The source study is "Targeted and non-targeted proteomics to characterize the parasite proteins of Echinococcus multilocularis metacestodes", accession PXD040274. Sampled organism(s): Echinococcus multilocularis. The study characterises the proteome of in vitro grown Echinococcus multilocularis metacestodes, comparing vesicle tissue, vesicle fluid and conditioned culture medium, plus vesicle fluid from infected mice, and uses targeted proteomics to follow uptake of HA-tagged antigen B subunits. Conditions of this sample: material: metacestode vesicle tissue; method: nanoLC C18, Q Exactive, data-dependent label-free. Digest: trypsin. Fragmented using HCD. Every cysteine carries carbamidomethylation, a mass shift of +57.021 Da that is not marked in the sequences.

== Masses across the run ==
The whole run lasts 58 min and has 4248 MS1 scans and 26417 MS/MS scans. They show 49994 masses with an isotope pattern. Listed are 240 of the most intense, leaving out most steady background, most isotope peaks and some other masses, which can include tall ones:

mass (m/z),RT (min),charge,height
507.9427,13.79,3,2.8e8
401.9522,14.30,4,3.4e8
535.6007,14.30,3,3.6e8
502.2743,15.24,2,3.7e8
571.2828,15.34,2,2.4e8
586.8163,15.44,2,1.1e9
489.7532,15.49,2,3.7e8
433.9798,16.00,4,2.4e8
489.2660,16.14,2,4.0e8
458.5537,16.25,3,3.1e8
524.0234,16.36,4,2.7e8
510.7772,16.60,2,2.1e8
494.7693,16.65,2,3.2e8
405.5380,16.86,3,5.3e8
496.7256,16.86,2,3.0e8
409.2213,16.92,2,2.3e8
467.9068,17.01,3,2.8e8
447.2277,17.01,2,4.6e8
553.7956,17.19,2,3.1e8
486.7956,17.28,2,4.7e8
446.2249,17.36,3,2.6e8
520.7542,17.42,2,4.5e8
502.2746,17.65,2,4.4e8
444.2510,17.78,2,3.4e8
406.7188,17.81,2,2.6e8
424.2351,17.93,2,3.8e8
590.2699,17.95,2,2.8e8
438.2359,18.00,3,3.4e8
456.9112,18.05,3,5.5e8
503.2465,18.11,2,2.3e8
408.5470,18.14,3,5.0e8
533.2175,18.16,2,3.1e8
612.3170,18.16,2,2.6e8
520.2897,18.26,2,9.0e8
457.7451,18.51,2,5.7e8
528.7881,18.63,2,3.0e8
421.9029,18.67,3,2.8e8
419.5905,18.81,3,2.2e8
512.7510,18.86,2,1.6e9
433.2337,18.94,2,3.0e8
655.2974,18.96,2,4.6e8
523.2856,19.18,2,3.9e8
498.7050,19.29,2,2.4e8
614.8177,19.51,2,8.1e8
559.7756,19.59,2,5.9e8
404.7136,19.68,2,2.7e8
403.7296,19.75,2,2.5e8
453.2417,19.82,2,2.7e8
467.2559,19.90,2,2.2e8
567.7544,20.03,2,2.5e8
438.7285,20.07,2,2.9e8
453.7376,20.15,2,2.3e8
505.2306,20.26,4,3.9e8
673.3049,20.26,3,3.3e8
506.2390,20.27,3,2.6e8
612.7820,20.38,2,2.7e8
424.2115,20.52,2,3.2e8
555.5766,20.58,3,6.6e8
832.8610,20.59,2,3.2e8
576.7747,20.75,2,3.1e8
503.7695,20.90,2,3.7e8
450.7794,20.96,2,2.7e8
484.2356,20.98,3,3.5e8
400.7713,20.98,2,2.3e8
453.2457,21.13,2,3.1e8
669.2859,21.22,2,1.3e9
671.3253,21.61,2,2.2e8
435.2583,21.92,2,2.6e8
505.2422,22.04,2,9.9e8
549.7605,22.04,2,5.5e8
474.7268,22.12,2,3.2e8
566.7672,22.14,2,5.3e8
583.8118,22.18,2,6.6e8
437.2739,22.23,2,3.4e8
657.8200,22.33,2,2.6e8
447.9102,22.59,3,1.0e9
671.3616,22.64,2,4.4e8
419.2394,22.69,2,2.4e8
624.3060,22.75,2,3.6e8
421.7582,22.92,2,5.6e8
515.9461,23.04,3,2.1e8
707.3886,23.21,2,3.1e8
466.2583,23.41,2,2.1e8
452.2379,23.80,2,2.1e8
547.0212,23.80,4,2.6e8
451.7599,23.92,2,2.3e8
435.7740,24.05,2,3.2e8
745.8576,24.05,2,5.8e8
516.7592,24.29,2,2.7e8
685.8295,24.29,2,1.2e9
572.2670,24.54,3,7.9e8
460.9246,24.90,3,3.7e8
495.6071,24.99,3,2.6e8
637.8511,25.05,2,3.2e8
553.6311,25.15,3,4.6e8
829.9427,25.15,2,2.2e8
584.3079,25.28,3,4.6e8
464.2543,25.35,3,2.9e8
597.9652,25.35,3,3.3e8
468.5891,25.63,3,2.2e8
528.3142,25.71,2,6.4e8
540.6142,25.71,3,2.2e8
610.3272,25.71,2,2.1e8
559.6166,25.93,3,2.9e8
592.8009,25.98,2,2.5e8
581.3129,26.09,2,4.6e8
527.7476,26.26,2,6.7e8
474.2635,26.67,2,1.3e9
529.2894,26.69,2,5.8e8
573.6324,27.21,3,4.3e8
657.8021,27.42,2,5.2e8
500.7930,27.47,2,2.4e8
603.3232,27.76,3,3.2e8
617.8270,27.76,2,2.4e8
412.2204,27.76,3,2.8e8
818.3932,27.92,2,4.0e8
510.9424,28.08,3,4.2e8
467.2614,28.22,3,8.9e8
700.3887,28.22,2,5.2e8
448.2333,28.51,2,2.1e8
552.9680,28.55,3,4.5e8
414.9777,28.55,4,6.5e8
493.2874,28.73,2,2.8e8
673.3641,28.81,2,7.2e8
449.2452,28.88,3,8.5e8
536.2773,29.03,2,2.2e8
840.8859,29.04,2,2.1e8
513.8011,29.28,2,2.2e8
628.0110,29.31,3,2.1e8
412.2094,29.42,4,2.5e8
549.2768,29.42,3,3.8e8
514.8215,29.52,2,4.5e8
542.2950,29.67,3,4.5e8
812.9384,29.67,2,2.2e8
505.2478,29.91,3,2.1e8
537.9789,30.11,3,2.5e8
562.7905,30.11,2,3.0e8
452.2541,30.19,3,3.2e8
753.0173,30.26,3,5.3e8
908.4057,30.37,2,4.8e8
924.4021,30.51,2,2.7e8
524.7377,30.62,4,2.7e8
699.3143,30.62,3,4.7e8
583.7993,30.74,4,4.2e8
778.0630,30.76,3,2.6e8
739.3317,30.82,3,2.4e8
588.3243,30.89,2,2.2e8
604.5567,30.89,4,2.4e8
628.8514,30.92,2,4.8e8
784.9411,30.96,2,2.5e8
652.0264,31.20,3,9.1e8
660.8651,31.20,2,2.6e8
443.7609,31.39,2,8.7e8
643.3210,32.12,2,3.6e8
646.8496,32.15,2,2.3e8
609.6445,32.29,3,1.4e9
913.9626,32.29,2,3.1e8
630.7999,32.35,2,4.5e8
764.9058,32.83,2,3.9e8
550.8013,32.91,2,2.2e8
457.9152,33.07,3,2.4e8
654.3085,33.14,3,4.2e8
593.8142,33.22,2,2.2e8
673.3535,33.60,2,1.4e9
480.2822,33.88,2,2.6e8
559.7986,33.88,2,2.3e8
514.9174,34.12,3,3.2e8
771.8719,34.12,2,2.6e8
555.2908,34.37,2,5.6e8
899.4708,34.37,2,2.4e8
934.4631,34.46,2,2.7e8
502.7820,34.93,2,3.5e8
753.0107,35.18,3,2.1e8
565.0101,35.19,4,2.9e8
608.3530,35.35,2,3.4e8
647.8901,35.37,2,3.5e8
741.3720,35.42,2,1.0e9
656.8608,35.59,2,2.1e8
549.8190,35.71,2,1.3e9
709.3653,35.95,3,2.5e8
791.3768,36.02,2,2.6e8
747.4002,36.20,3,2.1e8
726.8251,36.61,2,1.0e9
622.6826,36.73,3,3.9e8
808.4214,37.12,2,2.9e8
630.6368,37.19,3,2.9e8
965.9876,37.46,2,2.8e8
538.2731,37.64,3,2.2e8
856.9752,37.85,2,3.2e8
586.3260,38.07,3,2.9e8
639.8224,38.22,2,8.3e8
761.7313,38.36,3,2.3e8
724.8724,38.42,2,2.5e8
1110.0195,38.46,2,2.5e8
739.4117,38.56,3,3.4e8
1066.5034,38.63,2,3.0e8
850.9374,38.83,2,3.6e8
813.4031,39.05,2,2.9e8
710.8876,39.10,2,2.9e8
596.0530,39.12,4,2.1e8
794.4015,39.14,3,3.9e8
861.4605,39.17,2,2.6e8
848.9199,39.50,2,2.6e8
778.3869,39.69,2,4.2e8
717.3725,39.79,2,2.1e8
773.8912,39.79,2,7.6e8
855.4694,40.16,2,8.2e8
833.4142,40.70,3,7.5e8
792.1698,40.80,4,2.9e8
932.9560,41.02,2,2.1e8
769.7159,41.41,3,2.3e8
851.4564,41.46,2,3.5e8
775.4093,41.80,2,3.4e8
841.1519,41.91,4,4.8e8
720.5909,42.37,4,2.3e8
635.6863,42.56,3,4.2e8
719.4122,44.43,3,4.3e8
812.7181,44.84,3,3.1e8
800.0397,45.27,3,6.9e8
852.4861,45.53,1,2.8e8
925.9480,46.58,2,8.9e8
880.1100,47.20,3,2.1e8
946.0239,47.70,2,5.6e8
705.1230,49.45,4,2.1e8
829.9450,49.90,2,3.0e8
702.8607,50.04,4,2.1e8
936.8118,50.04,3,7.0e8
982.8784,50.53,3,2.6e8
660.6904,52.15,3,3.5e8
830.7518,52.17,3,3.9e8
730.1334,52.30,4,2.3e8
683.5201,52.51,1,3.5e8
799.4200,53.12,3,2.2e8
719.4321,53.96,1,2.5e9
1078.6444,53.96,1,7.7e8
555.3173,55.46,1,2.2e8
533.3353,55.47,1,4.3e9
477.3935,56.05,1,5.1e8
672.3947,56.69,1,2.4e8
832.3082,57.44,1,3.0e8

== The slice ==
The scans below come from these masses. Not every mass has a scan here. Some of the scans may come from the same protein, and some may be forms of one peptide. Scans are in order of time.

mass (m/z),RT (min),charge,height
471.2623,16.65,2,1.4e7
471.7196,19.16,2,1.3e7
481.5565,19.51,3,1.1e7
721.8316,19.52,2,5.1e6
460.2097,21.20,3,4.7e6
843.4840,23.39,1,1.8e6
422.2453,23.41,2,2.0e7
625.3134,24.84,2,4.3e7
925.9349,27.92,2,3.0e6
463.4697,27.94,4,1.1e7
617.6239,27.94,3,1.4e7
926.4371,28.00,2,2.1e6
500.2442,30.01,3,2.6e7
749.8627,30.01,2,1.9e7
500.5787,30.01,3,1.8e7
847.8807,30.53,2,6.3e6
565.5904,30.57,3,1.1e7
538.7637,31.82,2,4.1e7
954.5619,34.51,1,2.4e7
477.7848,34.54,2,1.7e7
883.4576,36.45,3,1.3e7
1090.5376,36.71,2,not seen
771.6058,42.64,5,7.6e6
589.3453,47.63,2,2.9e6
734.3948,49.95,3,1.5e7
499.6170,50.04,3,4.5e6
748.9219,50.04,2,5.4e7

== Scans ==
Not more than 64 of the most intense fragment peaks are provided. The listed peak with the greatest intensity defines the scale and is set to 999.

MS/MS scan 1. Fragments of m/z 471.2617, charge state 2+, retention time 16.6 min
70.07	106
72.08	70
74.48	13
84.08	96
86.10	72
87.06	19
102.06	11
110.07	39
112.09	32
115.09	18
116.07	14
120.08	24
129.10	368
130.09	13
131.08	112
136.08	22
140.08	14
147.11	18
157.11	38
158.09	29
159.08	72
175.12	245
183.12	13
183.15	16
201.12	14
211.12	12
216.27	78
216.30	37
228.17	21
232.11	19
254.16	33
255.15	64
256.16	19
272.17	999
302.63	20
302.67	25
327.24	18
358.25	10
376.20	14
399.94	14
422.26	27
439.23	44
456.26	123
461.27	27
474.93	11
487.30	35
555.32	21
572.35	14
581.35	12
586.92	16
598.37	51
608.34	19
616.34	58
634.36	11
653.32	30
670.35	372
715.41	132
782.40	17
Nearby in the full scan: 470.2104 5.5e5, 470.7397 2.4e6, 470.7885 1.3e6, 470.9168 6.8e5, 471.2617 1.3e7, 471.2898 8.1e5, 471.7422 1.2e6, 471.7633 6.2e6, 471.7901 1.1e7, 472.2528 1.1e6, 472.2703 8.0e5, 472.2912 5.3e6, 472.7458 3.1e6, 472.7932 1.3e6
Identified fragments:
175.12: y1 +R
272.17: y2 +P
456.26: b4
555.32: b5 +V
670.35: b6 +D
157.11: y1-H2O
158.09: y1-NH3
254.16: y2-H2O
255.15: y2-NH3
211.12: b2-NH3
439.23: b4-NH3
653.32: b6-NH3
70.07: imm P
72.08: imm V
86.10: imm L/I
112.09: imm R-NH3
Possible sequences:
1) RAIDVDPR, almost certain, 98%
From: Mitochondrial import receptor subunit tom70 (EmuJ_001104500, A0A068YET1)

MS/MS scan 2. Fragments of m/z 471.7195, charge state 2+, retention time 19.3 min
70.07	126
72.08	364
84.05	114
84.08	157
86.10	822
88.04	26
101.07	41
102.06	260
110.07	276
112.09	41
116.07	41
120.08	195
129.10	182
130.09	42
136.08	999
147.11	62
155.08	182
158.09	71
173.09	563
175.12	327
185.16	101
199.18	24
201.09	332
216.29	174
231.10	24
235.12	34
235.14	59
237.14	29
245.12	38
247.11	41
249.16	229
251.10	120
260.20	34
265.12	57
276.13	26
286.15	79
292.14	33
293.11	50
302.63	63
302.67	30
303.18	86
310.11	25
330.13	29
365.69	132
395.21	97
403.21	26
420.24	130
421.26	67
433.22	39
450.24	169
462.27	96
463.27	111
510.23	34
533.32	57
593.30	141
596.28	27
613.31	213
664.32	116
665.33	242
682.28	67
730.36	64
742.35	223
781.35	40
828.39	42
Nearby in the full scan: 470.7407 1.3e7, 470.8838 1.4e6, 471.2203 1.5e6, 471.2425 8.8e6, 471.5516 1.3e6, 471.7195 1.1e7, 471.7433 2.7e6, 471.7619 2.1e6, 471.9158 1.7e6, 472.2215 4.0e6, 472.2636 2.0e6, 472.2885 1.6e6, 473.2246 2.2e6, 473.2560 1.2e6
Identified fragments:
175.12: y1 +R
303.18: y2 +Q
450.24: y3 +F
613.31: y4 +Y
742.35: y5 +E
201.09: b2 +AE
330.13: b3 +E
158.09: y1-NH3
286.15: y2-NH3
433.22: y3-NH3
596.28: y4-NH3
173.09: a2
84.05: imm E-H2O
101.07: imm Q
102.06: imm E
112.09: imm R-NH3
120.08: imm F
136.08: imm Y
Possible sequences:
1) AEEYFQR, almost certain, 99%
From: Mitochondrial import receptor subunit tom70 (EmuJ_001104500, A0A068YET1)
Apparently also in the isolation window: KGPHIVVGDDYGR (3+, m/z 471.58): y3 395.21, b4 420.24, y4 510.23, b5 533.32, y6 682.28, y7 781.35

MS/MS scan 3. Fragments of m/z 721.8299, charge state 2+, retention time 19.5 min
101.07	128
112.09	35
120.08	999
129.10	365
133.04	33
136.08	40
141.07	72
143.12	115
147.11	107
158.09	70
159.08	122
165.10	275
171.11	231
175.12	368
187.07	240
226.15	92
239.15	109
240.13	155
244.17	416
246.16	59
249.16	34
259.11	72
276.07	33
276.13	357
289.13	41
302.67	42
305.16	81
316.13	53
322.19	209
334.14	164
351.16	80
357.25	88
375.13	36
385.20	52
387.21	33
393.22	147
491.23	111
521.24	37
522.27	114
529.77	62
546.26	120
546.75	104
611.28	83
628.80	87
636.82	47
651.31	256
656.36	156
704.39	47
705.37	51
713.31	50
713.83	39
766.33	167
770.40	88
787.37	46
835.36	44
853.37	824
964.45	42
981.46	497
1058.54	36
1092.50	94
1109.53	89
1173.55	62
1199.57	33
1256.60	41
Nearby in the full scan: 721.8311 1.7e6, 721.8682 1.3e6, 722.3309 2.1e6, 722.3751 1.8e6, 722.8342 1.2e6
Identified fragments:
175.12: y1 +R
246.16: y2 +A
393.22: y3 +F
522.27: y4 +E
651.31: y5 +E
766.33: y6 +D
853.37: y7 +S
981.46: y8 +K
491.23: y8++
1109.53: y9 +Q
1256.60: y10 +F
628.80: y10++
187.07: b2 +GE
334.14: b3 +F
158.09: y1-NH3
835.36: y7-H2O
1092.50: y9-NH3
546.26: y9-H2O++
546.75: y9-NH3++
316.13: b3-H2O
159.08: a2
713.31: parent-NH3++
276.13: FQ internal
101.07: imm Q
112.09: imm R-NH3
120.08: imm F
Possible sequences:
1) GEFQKSDEEFAR, almost certain, 99%
From: Mitochondrial import receptor subunit tom70 (EmuJ_001104500, A0A068YET1)
Apparently also in the isolation window: VAVDCKNPSDLPK (2+, m/z 721.87): y1 147.11, b2 171.11, y2 244.17, y3 357.25, y6 656.36, y7 770.40, b7 787.37, y10 1173.55, b11 1199.57

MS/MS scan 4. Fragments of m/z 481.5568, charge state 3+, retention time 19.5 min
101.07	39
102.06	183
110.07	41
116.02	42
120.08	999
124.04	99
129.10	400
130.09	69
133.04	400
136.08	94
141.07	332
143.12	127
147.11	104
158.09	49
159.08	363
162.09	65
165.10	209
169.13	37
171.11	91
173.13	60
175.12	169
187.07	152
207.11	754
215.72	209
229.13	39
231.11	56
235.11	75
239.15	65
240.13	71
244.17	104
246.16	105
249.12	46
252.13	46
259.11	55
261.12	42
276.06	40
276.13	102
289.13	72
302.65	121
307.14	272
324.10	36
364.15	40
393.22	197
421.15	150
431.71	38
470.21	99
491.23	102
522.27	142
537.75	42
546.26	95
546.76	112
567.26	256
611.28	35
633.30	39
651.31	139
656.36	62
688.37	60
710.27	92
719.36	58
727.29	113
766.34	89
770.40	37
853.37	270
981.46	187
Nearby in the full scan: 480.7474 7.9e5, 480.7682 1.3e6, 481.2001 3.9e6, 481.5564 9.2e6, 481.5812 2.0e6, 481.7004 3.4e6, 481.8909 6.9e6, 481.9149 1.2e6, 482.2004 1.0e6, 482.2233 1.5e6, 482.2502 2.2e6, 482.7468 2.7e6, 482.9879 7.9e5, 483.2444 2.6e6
The same neutral mass as scan 3, at another charge and at about the same time. The peaks in common include scan 3's y2, y3, y4, y5, y6, y7, y8 and y8++.
Identified fragments:
175.12: y1 +R
246.16: y2 +A
393.22: y3 +F
522.27: y4 +E
651.31: y5 +E
766.34: y6 +D
853.37: y7 +S
981.46: y8 +K
491.23: y8++
187.07: b2 +GE
158.09: y1-NH3
229.13: y2-NH3
633.30: y5-H2O
546.26: y9-H2O++
159.08: a2
101.07: imm Q
102.06: imm E
120.08: imm F
546.76: y9-H2O++ isotope
Possible sequences:
1) GEFQKSDEEFAR, almost certain, 99%
From: Mitochondrial import receptor subunit tom70 (EmuJ_001104500, A0A068YET1)

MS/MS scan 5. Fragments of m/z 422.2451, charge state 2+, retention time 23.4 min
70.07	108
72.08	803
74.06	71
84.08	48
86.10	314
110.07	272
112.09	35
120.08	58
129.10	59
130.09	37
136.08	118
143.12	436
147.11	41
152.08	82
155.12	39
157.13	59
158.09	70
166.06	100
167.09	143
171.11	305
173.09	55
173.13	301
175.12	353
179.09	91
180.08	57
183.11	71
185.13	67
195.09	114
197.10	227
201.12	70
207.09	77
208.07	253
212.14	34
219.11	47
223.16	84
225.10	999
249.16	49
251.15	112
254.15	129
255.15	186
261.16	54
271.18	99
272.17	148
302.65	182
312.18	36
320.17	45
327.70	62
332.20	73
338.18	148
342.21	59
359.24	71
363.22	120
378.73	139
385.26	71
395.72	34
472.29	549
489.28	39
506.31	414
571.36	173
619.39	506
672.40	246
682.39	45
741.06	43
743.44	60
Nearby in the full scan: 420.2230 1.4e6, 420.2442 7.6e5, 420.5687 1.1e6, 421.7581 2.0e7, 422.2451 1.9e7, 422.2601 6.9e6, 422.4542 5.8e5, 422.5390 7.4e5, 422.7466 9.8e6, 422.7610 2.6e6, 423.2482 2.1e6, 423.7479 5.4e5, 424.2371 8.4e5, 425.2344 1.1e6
Identified fragments:
175.12: y1 +R
359.24: y3 +AL
506.31: y4 +F
619.39: y5 +L
378.73: y6++ +H
225.10: b2 +SH
338.18: b3 +L
158.09: y1-NH3
271.18: y2-NH3
342.21: y3-NH3
489.28: y4-NH3
207.09: b2-H2O
320.17: b3-H2O
197.10: a2
332.20: LFA internal
86.10: imm L/I
110.07: imm H
112.09: imm R-NH3
120.08: imm F
Possible sequences:
1) SHLFALR, almost certain, 99%
From: Mitochondrial import receptor subunit tom70 (EmuJ_001104500, A0A068YET1)
Apparently also in the isolation window: VATVSLPR (2+, m/z 421.76): b2 171.11, y2 272.17, y3 385.26, y4 472.29, y5 571.36, y6 672.40, y7 743.44

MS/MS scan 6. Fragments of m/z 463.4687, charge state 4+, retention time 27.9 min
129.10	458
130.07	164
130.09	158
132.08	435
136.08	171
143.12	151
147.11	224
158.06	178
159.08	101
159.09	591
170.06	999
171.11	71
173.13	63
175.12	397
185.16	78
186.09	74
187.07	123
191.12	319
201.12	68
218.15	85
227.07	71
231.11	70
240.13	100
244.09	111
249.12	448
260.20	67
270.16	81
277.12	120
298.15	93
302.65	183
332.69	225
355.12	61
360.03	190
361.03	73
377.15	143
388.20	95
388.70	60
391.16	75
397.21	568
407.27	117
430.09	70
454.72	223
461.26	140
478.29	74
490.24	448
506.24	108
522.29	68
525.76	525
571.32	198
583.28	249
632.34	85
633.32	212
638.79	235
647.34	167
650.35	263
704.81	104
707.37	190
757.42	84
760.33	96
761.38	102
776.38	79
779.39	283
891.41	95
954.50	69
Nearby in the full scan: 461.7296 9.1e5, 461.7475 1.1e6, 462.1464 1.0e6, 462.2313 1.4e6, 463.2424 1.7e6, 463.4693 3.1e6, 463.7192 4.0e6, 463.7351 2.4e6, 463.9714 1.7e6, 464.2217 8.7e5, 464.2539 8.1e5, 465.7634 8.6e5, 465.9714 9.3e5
Identified fragments:
175.12: y1 +R
332.69: y4++ +WFR
397.21: y5++ +E
454.72: y6++ +D
490.24: y7++ +A
525.76: y8++ +A
583.28: y9++ +D
704.81: y11++ +DQ
461.26: y3-NH3
647.34: y4-NH3
776.38: y5-NH3
388.20: y5-H2O++
891.41: y6-NH3
638.79: y10-NH3++
760.33: y12-NH3++
298.15: b2-NH3
159.09: imm W
Possible sequences:
1) WKQDQDAADEWFRR, almost certain, 99%
From: Mitochondrial import receptor subunit tom70 (EmuJ_001104500, A0A068YET1)
Apparently also in the isolation window: FEQDFLK (2+, m/z 463.73): y1 147.11, y2 260.20, b2 277.12, y3 407.27, y4 522.29, y5 650.35, y6 779.39

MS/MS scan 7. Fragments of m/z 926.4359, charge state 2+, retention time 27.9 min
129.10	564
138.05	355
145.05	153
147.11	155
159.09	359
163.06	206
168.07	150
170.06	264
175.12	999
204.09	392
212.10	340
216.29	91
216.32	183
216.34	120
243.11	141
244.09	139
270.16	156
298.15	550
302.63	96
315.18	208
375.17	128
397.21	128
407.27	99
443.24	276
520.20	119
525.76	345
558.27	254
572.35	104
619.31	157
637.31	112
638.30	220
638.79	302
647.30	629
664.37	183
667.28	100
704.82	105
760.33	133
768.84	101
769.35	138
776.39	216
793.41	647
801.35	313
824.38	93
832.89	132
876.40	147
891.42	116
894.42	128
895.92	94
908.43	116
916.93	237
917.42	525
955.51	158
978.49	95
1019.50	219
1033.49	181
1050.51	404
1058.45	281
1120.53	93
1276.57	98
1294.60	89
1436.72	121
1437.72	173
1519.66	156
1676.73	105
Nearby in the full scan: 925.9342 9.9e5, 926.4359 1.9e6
Identified fragments:
175.12: y1 +R
664.37: y4 +WFR
793.41: y5 +E
908.43: y6 +D
1050.51: y8 +AA
525.76: y8++
647.30: y10++ +QD
704.82: y11++ +D
768.84: y12++ +Q
832.89: y13++ +K
315.18: b2 +WK
443.24: b3 +Q
558.27: b4 +D
801.35: b6 +QD
1058.45: b9 +AAD
776.39: y5-NH3
891.42: y6-NH3
1033.49: y8-NH3
1276.57: y10-NH3
638.30: y10-H2O++
638.79: y10-NH3++
1519.66: y12-NH3
760.33: y12-NH3++
824.38: y13-NH3++
298.15: b2-NH3
916.93: parent-H2O++
917.42: parent-NH3++
244.09: QD internal
159.09: imm W
769.35: y12++ isotope
Possible sequences:
1) WKQDQDAADEWFRR via the M+1 peak, almost certain, 99%
From: Mitochondrial import receptor subunit tom70 (EmuJ_001104500, A0A068YET1)

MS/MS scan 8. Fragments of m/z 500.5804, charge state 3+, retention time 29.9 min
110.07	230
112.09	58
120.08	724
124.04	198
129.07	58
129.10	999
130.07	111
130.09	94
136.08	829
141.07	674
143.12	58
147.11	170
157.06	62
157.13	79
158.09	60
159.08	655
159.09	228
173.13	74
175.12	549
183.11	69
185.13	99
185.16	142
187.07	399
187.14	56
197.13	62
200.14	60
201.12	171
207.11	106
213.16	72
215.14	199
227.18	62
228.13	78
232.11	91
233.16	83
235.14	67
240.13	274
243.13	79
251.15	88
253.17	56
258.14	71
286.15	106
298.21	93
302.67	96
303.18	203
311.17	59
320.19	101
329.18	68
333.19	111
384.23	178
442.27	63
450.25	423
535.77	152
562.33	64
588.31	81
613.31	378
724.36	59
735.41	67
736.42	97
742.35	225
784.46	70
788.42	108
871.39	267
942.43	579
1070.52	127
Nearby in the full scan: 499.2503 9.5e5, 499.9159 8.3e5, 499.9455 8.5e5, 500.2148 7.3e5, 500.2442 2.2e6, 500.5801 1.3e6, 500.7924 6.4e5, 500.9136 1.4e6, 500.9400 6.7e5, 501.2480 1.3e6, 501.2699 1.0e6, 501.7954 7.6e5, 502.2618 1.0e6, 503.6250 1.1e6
Identified fragments:
175.12: y1 +R
303.18: y2 +Q
450.25: y3 +F
613.31: y4 +Y
742.35: y5 +E
871.39: y6 +E
942.43: y7 +A
1070.52: y8 +K
535.77: y8++
187.07: b2 +GE
158.09: y1-NH3
286.15: y2-NH3
159.08: a2
200.14: KA internal
215.14: EL-CO internal
240.13: EK-H2O internal
243.13: EL internal
258.14: EK internal
311.17: EKA-H2O internal
329.18: EKA internal
442.27: LEKA internal
112.09: imm R-NH3
120.08: imm F
136.08: imm Y
Possible sequences:
1) GELEKAEEYFQR via the M+1 peak, almost certain, 99%
From: Mitochondrial import receptor subunit tom70 (EmuJ_001104500, A0A068YET1)

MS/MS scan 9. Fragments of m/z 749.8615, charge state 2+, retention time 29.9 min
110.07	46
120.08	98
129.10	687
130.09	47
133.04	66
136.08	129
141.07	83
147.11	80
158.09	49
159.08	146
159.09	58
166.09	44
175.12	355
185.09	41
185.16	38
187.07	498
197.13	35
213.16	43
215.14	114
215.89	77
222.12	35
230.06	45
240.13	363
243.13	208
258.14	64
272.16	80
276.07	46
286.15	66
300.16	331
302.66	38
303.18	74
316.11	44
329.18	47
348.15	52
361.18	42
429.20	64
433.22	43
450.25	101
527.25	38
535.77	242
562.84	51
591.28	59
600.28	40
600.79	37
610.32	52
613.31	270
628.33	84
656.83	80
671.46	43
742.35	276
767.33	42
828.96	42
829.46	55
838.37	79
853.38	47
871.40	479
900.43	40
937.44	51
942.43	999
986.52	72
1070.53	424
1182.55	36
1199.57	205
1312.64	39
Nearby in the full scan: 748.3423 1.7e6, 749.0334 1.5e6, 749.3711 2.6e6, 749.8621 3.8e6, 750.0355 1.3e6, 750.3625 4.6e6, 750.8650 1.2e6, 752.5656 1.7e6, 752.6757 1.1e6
Relative to scan 2, the neutral mass is about 556.28 Da heavier. Recurring here: that scan's y1, y2, y3, y4 and y5.
Identified fragments:
175.12: y1 +R
303.18: y2 +Q
450.25: y3 +F
613.31: y4 +Y
742.35: y5 +E
871.40: y6 +E
942.43: y7 +A
1070.53: y8 +K
535.77: y8++
1199.57: y9 +E
1312.64: y10 +L
656.83: y10++
187.07: b2 +GE
300.16: b3 +L
429.20: b4 +E
628.33: b6 +KA
158.09: y1-NH3
286.15: y2-NH3
433.22: y3-NH3
853.38: y6-H2O
527.25: y8-NH3++
1182.55: y9-NH3
591.28: y9-H2O++
610.32: b6-H2O
159.08: a2
272.16: a3
215.14: EL-CO internal
240.13: EK-H2O internal
243.13: EL internal
258.14: EK internal
120.08: imm F
136.08: imm Y
Possible sequences:
1) GELEKAEEYFQR, almost certain, 99%
From: Mitochondrial import receptor subunit tom70 (EmuJ_001104500, A0A068YET1)

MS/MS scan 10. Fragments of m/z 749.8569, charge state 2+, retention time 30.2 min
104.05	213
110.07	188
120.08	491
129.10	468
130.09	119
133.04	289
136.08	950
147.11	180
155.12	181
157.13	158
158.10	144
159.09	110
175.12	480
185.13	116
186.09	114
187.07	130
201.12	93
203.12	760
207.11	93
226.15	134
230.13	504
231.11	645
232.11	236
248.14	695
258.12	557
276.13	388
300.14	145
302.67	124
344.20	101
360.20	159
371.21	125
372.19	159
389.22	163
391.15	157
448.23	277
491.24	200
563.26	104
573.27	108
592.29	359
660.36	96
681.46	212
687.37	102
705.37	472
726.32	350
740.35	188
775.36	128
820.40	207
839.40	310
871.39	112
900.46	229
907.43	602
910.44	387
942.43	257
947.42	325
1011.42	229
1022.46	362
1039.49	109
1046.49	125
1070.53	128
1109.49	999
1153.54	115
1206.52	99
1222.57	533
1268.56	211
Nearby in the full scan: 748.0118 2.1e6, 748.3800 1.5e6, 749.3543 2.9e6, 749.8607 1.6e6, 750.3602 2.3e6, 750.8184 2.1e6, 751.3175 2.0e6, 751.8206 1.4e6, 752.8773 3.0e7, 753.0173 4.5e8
Identified fragments:
175.12: y1 +R
360.20: y3 +AN
491.24: y4 +M
592.29: y5 +T
705.37: y6 +L
820.40: y7 +D
907.43: y8 +S
1022.46: y9 +D
1109.49: y10 +S
1222.57: y11 +I
276.13: b2 +QF
389.22: b3 +I
258.12: b2-H2O
371.21: b3-H2O
372.19: b3-NH3
573.27: b5-H2O
248.14: a2
740.35: parent-H2O++
201.12: IS internal
104.05: imm M
120.08: imm F
Possible sequences:
1) QFISDSDLTMANR via the M+1 peak, highly likely, 90%

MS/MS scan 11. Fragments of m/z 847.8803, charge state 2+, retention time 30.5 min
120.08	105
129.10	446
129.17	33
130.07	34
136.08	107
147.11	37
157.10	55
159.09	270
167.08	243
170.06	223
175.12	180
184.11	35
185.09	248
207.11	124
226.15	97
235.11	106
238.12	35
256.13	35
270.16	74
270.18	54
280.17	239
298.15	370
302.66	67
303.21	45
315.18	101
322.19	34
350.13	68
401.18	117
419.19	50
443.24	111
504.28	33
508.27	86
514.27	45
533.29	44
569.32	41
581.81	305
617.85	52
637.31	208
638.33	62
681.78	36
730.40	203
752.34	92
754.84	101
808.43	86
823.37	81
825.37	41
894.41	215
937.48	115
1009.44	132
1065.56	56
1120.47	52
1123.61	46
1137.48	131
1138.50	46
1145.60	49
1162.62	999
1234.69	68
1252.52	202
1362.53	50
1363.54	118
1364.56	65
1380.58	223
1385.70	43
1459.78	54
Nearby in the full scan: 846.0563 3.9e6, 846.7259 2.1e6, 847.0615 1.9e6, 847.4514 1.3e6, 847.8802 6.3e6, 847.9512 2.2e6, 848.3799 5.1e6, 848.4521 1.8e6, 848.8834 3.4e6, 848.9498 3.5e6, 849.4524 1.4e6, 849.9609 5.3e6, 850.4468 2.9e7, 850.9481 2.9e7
Identified fragments:
175.12: y1 +R
322.19: y2 +F
508.27: y3 +W
637.31: y4 +E
752.34: y5 +D
823.37: y6 +A
894.41: y7 +A
1009.44: y8 +D
1252.52: y10 +DQ
1380.58: y11 +Q
754.84: y12++ +K
315.18: b2 +WK
443.24: b3 +Q
401.18: b6++ +DQD
1120.47: y9-NH3
298.15: b2-NH3
120.08: imm F
159.09: imm W
Possible sequences:
1) WKQDQDAADEWFR, almost certain, 99%
From: Mitochondrial import receptor subunit tom70 (EmuJ_001104500, A0A068YET1)
Apparently also in the isolation window: YAPSIPKENFTALSR (2+, m/z 847.44): b2 235.11, y7 808.43, y8 937.48, y9 1065.56, y10 1162.62, y13 1459.78

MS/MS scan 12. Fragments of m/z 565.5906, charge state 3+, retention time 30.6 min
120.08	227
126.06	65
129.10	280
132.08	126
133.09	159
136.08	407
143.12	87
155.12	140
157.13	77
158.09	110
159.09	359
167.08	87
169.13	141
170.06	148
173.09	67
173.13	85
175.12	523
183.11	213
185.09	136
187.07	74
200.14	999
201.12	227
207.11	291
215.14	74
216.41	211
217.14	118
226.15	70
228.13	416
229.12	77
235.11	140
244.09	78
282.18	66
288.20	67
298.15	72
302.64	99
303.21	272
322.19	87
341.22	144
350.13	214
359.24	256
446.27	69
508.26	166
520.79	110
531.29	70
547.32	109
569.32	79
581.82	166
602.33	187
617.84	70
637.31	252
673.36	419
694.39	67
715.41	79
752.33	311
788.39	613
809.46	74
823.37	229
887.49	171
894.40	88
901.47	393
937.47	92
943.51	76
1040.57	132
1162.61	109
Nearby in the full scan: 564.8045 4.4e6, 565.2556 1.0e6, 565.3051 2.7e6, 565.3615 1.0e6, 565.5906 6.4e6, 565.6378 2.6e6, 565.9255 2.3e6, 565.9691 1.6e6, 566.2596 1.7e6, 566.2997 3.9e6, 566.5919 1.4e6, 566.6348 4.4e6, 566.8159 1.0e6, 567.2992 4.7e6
The same neutral mass as scan 11, at another charge and at about the same time. Shared peaks include scan 11's y1, y2, y3, y4, y5, y6 and y7.
Identified fragments:
175.12: y1 +R
322.19: y2 +F
508.26: y3 +W
637.31: y4 +E
752.33: y5 +D
823.37: y6 +A
894.40: y7 +A
158.09: b2++ +WK
298.15: b2-NH3
120.08: imm F
159.09: imm W
Possible sequences:
1) WKQDQDAADEWFR, almost certain, 99%
From: Mitochondrial import receptor subunit tom70 (EmuJ_001104500, A0A068YET1)
Apparently also in the isolation window: YAPSIPKENFTALSR (3+, m/z 565.30): b2 235.11, y4 446.27, y5 547.32, y6 694.39, y8 937.47, y10 1162.61

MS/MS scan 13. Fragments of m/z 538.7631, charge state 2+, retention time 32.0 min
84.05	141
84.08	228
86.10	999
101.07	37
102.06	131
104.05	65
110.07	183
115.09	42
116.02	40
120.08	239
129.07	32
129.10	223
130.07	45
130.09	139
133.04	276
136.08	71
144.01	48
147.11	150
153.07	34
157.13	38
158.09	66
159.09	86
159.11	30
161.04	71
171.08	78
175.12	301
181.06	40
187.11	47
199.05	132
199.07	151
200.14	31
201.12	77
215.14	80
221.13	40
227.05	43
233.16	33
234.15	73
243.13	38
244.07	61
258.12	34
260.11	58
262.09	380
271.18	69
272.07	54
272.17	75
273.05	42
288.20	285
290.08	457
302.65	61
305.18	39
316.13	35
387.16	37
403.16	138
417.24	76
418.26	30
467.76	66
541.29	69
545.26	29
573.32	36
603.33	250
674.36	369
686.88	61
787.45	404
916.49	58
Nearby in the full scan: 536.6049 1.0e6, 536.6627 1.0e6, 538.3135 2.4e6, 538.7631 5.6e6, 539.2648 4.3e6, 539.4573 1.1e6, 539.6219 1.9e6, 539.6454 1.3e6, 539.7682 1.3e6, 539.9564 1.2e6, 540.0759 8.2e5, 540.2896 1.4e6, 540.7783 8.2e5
Identified fragments:
175.12: y1 +R
288.20: y2 +L
417.24: y3 +E
603.33: y4 +W
674.36: y5 +A
787.45: y6 +L
916.49: y7 +E
290.08: b2 +CE
403.16: b3 +L
158.09: y1-NH3
271.18: y2-NH3
272.07: b2-H2O
133.04: a1
262.09: a2
215.14: EL-CO internal
243.13: EL internal
258.12: AW internal
316.13: WE internal
387.16: AWE internal
84.05: imm E-H2O
86.10: imm L/I
102.06: imm E
159.09: imm W
Possible sequences:
1) CELAWELR, almost certain, 99%
From: Mitochondrial import receptor subunit tom70 (EmuJ_001104500, A0A068YET1)

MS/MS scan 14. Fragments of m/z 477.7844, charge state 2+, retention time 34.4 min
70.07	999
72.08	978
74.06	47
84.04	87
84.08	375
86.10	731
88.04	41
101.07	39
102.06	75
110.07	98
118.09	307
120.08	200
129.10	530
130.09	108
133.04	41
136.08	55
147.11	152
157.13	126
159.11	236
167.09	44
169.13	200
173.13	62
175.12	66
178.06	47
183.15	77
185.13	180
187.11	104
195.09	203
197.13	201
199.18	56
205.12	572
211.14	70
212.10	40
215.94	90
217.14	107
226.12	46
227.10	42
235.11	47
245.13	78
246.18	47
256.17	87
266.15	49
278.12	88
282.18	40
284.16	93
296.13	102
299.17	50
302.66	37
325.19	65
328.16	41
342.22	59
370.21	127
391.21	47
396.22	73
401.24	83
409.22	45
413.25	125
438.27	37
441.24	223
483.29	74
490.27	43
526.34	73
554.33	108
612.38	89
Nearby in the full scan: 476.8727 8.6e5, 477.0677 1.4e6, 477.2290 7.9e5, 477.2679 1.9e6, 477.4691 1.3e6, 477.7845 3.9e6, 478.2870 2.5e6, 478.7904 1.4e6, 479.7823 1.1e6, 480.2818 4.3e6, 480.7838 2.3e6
Identified fragments:
118.09: y1 +V
205.12: y2 +S
401.24: y4 +PV
185.13: b2 +IA
256.17: b3 +A
441.24: b6 +AGG
554.33: b7 +L
187.11: y2-H2O
157.13: a2
413.25: a6
526.34: a7
169.13: PV-CO internal
183.15: LP-CO internal
197.13: PV internal
211.14: LP internal
266.15: PVS-H2O internal
284.16: PVS internal
299.17: AGGL internal
325.19: GGLP internal
70.07: imm P
72.08: imm V
86.10: imm L/I
Possible sequences:
1) IAAAGGLPVSV, almost certain, 99%
From: Mitochondrial import receptor subunit tom70 (EmuJ_001104500, A0A068YET1)

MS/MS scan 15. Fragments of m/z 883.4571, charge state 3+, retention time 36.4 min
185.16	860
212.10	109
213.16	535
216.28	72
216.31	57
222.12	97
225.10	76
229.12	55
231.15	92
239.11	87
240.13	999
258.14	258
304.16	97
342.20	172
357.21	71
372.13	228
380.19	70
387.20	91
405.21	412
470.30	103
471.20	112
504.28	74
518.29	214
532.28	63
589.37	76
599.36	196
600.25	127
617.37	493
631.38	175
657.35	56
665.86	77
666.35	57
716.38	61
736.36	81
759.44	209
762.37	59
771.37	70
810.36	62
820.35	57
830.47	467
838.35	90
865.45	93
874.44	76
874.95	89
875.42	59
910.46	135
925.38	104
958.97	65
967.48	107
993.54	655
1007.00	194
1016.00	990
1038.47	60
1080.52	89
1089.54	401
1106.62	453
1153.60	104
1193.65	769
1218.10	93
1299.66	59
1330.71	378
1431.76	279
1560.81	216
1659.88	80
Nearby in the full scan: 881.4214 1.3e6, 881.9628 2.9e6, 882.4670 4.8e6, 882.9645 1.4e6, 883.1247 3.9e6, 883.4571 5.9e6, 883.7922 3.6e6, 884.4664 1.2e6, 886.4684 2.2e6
Identified fragments:
304.16: y2 +ER
405.21: y3 +T
518.29: y4 +L
631.38: y5 +I
759.44: y6 +Q
830.47: y7 +A
993.54: y8 +Y
1106.62: y9 +L
1193.65: y10 +S
1330.71: y11 +H
665.86: y11++
1431.76: y12 +T
716.38: y12++
1560.81: y13 +E
1659.88: y14 +V
910.46: y15++ +C
967.48: y16++ +N
1016.00: y17++ +P
1089.54: y18++ +F
1218.10: y20++ +EK
213.16: b2 +LV
342.20: b3 +E
470.30: b4 +K
617.37: b5 +F
771.37: b13++
387.20: y3-H2O
657.35: y11-NH3++
958.97: y16-NH3++
1007.00: y17-H2O++
599.36: b5-H2O
762.37: b13-H2O++
185.16: a2
589.37: a5
212.10: PN internal
225.10: HS internal
229.12: VE internal
239.11: TH internal
240.13: EK-H2O internal
258.14: EK internal
357.21: VEK internal
372.13: PNC internal
471.20: PNCV internal
504.28: VEKF internal
600.25: PNCVE internal
Possible sequences:
1) LVEKFPNCVETHSLYAQILTER via the M+1 peak, almost certain, 99%
From: Mitochondrial import receptor subunit tom70 (EmuJ_001104500, A0A068YET1)

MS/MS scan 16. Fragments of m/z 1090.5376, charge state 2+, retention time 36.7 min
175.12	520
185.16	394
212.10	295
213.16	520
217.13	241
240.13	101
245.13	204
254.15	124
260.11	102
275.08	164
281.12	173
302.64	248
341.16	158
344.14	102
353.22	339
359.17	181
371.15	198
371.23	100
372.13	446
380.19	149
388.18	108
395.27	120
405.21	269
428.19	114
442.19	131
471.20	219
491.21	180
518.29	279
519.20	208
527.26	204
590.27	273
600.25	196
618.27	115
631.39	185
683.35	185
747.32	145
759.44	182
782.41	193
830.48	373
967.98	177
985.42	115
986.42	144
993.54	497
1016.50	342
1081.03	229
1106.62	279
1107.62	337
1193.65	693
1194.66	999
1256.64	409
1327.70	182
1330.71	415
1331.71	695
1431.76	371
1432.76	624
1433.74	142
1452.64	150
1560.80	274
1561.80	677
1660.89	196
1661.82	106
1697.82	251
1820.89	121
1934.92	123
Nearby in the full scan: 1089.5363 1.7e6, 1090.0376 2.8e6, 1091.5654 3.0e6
Identified fragments:
175.12: y1 +R
405.21: y3 +TE
518.29: y4 +L
759.44: y6 +QI
993.54: y8 +YA
1106.62: y9 +L
1193.65: y10 +S
1330.71: y11 +H
1431.76: y12 +T
1560.80: y13 +E
245.13: b2 +FP
359.17: b3 +N
519.20: b4 +C
618.27: b5 +V
747.32: b6 +E
985.42: b8 +TH
388.18: y3-NH3
341.16: b3-H2O
217.13: a2
491.21: a4
590.27: a5
1081.03: parent-NH3++
372.13: PNC internal
471.20: PNCV internal
600.25: PNCVE internal
986.42: b8 isotope
1107.62: y9 isotope
1194.66: y10 isotope
1331.71: y11 isotope
1432.76: y12 isotope
1561.80: y13 isotope
Possible sequences:
1) FPNCVETHSLYAQILTER via the M+2 peak, almost certain, 99%
From: Mitochondrial import receptor subunit tom70 (EmuJ_001104500, A0A068YET1)

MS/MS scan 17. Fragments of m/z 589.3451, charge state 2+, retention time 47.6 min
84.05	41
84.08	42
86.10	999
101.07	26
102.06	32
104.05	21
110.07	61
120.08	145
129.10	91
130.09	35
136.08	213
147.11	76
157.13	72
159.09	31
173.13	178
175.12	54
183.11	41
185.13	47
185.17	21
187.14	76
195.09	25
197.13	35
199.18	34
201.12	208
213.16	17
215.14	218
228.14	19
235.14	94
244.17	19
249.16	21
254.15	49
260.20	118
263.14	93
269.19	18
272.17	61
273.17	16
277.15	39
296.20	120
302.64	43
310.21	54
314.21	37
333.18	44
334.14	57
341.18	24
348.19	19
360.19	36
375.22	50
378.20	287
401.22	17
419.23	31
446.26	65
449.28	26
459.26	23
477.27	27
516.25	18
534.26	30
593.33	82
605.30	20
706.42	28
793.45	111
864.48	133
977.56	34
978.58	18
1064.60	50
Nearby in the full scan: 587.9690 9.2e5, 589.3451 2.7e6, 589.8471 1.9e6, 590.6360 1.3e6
Identified fragments:
147.11: y1 +K
260.20: y2 +L
375.22: y3 +D
446.26: y4 +A
593.33: y5 +F
706.42: y6 +L
793.45: y7 +S
864.48: y8 +A
977.56: y9 +I
1064.60: y10 +S
201.12: b2 +IS
314.21: b3 +I
129.10: y1-H2O
130.09: y1-NH3
183.11: b2-H2O
296.20: b3-H2O
173.13: a2
157.13: IA-CO internal
185.13: IA internal
334.14: FAD internal
348.19: SLF internal
419.23: ASLF internal
84.08: imm K-NH3
86.10: imm L/I
120.08: imm F
Possible sequences:
1) ISIASLFADLK, almost certain, 99%
From: Mitochondrial import receptor subunit tom70 (EmuJ_001104500, A0A068YET1)

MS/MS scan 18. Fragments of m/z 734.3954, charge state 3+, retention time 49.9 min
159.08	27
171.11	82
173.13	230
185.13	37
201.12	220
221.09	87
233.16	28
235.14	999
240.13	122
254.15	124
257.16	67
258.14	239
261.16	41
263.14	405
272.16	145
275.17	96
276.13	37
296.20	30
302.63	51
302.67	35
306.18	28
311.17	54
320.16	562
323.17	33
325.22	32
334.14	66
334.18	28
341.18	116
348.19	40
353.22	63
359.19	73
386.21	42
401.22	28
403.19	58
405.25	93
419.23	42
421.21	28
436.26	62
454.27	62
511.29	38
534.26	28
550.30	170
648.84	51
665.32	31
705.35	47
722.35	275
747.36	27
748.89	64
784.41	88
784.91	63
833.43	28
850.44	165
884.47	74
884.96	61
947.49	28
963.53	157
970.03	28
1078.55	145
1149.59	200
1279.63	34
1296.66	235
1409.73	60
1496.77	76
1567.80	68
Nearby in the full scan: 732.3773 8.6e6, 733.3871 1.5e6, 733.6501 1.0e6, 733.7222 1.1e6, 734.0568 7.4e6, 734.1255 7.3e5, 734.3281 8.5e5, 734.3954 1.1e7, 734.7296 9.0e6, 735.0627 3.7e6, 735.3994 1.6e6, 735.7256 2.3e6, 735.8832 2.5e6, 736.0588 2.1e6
Identified fragments:
275.17: y2 +QK
550.30: y4 +FQ
665.32: y5 +D
722.35: y6 +G
850.44: y7 +K
963.53: y8 +L
1078.55: y9 +D
1149.59: y10 +A
1296.66: y11 +F
648.84: y11++
1409.73: y12 +L
1496.77: y13 +S
748.89: y13++
1567.80: y14 +A
784.41: y14++
884.47: y16++ +SI
263.14: b2 +VY
320.16: b3 +G
257.16: y2-H2O
258.14: y2-NH3
386.21: y3-NH3
1279.63: y11-NH3
235.14: a2
159.08: AS internal
171.11: GI internal
173.13: IS-CO internal
185.13: IA internal
201.12: IS internal
221.09: YG internal
233.16: LF-CO internal
254.15: SIA-H2O internal
261.16: LF internal
272.16: SIA internal
276.13: FQ internal
334.14: FAD internal
334.18: YGI internal
348.19: SLF internal
359.19: SIAS internal
419.23: ASLF internal
421.21: YGIS internal
Possible sequences:
1) VYGISIASLFADLKGDFQQK via the M+1 peak, almost certain, 99%
From: Mitochondrial import receptor subunit tom70 (EmuJ_001104500, A0A068YET1)

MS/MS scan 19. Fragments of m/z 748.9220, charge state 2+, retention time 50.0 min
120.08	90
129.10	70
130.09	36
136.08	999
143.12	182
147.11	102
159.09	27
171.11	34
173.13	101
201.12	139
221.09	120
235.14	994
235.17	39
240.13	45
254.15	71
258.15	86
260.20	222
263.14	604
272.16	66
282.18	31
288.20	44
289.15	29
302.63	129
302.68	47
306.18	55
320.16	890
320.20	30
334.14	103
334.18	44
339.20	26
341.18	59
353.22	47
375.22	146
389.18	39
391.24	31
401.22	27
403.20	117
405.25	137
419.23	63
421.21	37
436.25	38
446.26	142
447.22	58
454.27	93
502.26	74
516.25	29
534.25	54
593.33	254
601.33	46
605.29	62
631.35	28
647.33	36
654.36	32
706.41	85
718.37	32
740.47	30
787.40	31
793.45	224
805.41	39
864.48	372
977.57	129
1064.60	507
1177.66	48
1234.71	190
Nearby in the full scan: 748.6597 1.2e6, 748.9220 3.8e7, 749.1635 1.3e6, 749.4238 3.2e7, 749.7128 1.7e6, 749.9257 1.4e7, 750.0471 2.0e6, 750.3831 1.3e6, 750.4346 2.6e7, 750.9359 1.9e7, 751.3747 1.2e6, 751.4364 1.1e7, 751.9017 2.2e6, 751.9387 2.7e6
Compared with scan 17, the neutral mass is about 319.15 Da heavier. Recurring here: scan 17's y3, y4, y5, y6, y7, y8, y9 and y10.
Identified fragments:
147.11: y1 +K
260.20: y2 +L
375.22: y3 +D
446.26: y4 +A
593.33: y5 +F
706.41: y6 +L
793.45: y7 +S
864.48: y8 +A
977.57: y9 +I
1064.60: y10 +S
1234.71: y12 +GI
263.14: b2 +VY
320.16: b3 +G
129.10: y1-H2O
130.09: y1-NH3
502.26: b5-H2O
235.14: a2
143.12: GI-CO internal
171.11: GI internal
173.13: IS-CO internal
201.12: IS internal
221.09: YG internal
240.13: GIS-H2O internal
254.15: SIA-H2O internal
258.15: GIS internal
272.16: SIA internal
334.14: FAD internal
334.18: YGI internal
419.23: ASLF internal
421.21: YGIS internal
447.22: LFAD internal
120.08: imm F
136.08: imm Y
Possible sequences:
1) VYGISIASLFADLK, almost certain, 99%
From: Mitochondrial import receptor subunit tom70 (EmuJ_001104500, A0A068YET1)

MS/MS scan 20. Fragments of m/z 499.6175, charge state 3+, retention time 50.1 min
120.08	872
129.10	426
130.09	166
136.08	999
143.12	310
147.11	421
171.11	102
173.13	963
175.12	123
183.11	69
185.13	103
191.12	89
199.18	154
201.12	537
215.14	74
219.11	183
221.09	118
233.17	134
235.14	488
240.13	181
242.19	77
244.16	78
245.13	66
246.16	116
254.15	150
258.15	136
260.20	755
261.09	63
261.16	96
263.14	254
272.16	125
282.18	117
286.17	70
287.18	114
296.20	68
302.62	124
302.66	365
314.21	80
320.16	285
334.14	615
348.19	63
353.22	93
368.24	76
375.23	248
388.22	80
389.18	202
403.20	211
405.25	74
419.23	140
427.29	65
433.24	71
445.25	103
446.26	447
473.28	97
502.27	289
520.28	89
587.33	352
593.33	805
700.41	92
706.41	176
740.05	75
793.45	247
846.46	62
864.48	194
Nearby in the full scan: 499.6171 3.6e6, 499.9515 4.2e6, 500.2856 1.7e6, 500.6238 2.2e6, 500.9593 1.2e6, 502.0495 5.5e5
The same neutral mass as scan 19, in a different charge state and at about the same time. Shared peaks include scan 19's y1, y2, y3, y4, y5, y6, y7 and y8.
Identified fragments:
147.11: y1 +K
260.20: y2 +L
375.23: y3 +D
446.26: y4 +A
593.33: y5 +F
706.41: y6 +L
793.45: y7 +S
864.48: y8 +A
263.14: b2 +VY
320.16: b3 +G
433.24: b4 +I
520.28: b5 +S
129.10: y1-H2O
130.09: y1-NH3
242.19: y2-H2O
388.22: y7-H2O++
245.13: b2-H2O
502.27: b5-H2O
235.14: a2
143.12: GI-CO internal
171.11: GI internal
173.13: IS-CO internal
183.11: IS-H2O internal
185.13: IA internal
191.12: FA-CO internal
201.12: IS internal
219.11: FA internal
221.09: YG internal
233.17: LF-CO internal
240.13: GIS-H2O internal
254.15: SIA-H2O internal
258.15: GIS internal
261.16: LF internal
272.16: SIA internal
296.20: ISI-H2O internal
314.21: ISI internal
334.14: FAD internal
348.19: SLF internal
419.23: ASLF internal
120.08: imm F
136.08: imm Y
Possible sequences:
1) VYGISIASLFADLK, almost certain, 99%
From: Mitochondrial import receptor subunit tom70 (EmuJ_001104500, A0A068YET1)

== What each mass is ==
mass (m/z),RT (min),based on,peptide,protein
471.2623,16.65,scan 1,RAIDVDPR,Mitochondrial import receptor subunit tom70 (A0A068YET1)
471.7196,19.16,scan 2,AEEYFQR,Mitochondrial import receptor subunit tom70 (A0A068YET1)
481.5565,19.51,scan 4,GEFQKSDEEFAR,Mitochondrial import receptor subunit tom70 (A0A068YET1)
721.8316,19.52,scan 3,GEFQKSDEEFAR,Mitochondrial import receptor subunit tom70 (A0A068YET1)
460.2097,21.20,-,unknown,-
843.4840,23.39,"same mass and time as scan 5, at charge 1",SHLFALR,Mitochondrial import receptor subunit tom70 (A0A068YET1)
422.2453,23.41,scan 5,SHLFALR,Mitochondrial import receptor subunit tom70 (A0A068YET1)
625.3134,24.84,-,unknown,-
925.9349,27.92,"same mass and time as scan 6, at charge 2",WKQDQDAADEWFRR,Mitochondrial import receptor subunit tom70 (A0A068YET1)
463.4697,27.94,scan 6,WKQDQDAADEWFRR,Mitochondrial import receptor subunit tom70 (A0A068YET1)
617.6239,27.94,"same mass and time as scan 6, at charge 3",WKQDQDAADEWFRR,Mitochondrial import receptor subunit tom70 (A0A068YET1)
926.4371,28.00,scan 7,WKQDQDAADEWFRR via the M+1 peak,Mitochondrial import receptor subunit tom70 (A0A068YET1)
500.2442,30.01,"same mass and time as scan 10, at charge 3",QFISDSDLTMANR via the M+1 peak,-
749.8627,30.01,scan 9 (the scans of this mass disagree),GELEKAEEYFQR,Mitochondrial import receptor subunit tom70 (A0A068YET1)
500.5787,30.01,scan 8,GELEKAEEYFQR via the M+1 peak,Mitochondrial import receptor subunit tom70 (A0A068YET1)
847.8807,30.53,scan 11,WKQDQDAADEWFR,Mitochondrial import receptor subunit tom70 (A0A068YET1)
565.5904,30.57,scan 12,WKQDQDAADEWFR,Mitochondrial import receptor subunit tom70 (A0A068YET1)
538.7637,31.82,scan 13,CELAWELR,Mitochondrial import receptor subunit tom70 (A0A068YET1)
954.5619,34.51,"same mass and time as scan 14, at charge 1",IAAAGGLPVSV,Mitochondrial import receptor subunit tom70 (A0A068YET1)
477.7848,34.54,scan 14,IAAAGGLPVSV,Mitochondrial import receptor subunit tom70 (A0A068YET1)
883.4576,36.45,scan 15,LVEKFPNCVETHSLYAQILTER via the M+1 peak,Mitochondrial import receptor subunit tom70 (A0A068YET1)
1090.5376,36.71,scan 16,FPNCVETHSLYAQILTER via the M+2 peak,Mitochondrial import receptor subunit tom70 (A0A068YET1)
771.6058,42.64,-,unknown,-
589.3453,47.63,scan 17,ISIASLFADLK,Mitochondrial import receptor subunit tom70 (A0A068YET1)
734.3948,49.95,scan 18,VYGISIASLFADLKGDFQQK via the M+1 peak,Mitochondrial import receptor subunit tom70 (A0A068YET1)
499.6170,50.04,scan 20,VYGISIASLFADLK,Mitochondrial import receptor subunit tom70 (A0A068YET1)
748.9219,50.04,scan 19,VYGISIASLFADLK,Mitochondrial import receptor subunit tom70 (A0A068YET1)

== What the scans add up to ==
- Scans 1, 2, 3, 4, 5, 6, 7, 8, 9, 11, 12, 13, 14, 15, 16, 17, 18, 19 and 20: 14 peptides of Mitochondrial import receptor subunit tom70 (EmuJ_001104500, A0A068YET1). These scans cover residues 456-489, 511-539, 547-558, 570-576 and 588-618 of its 618 residues.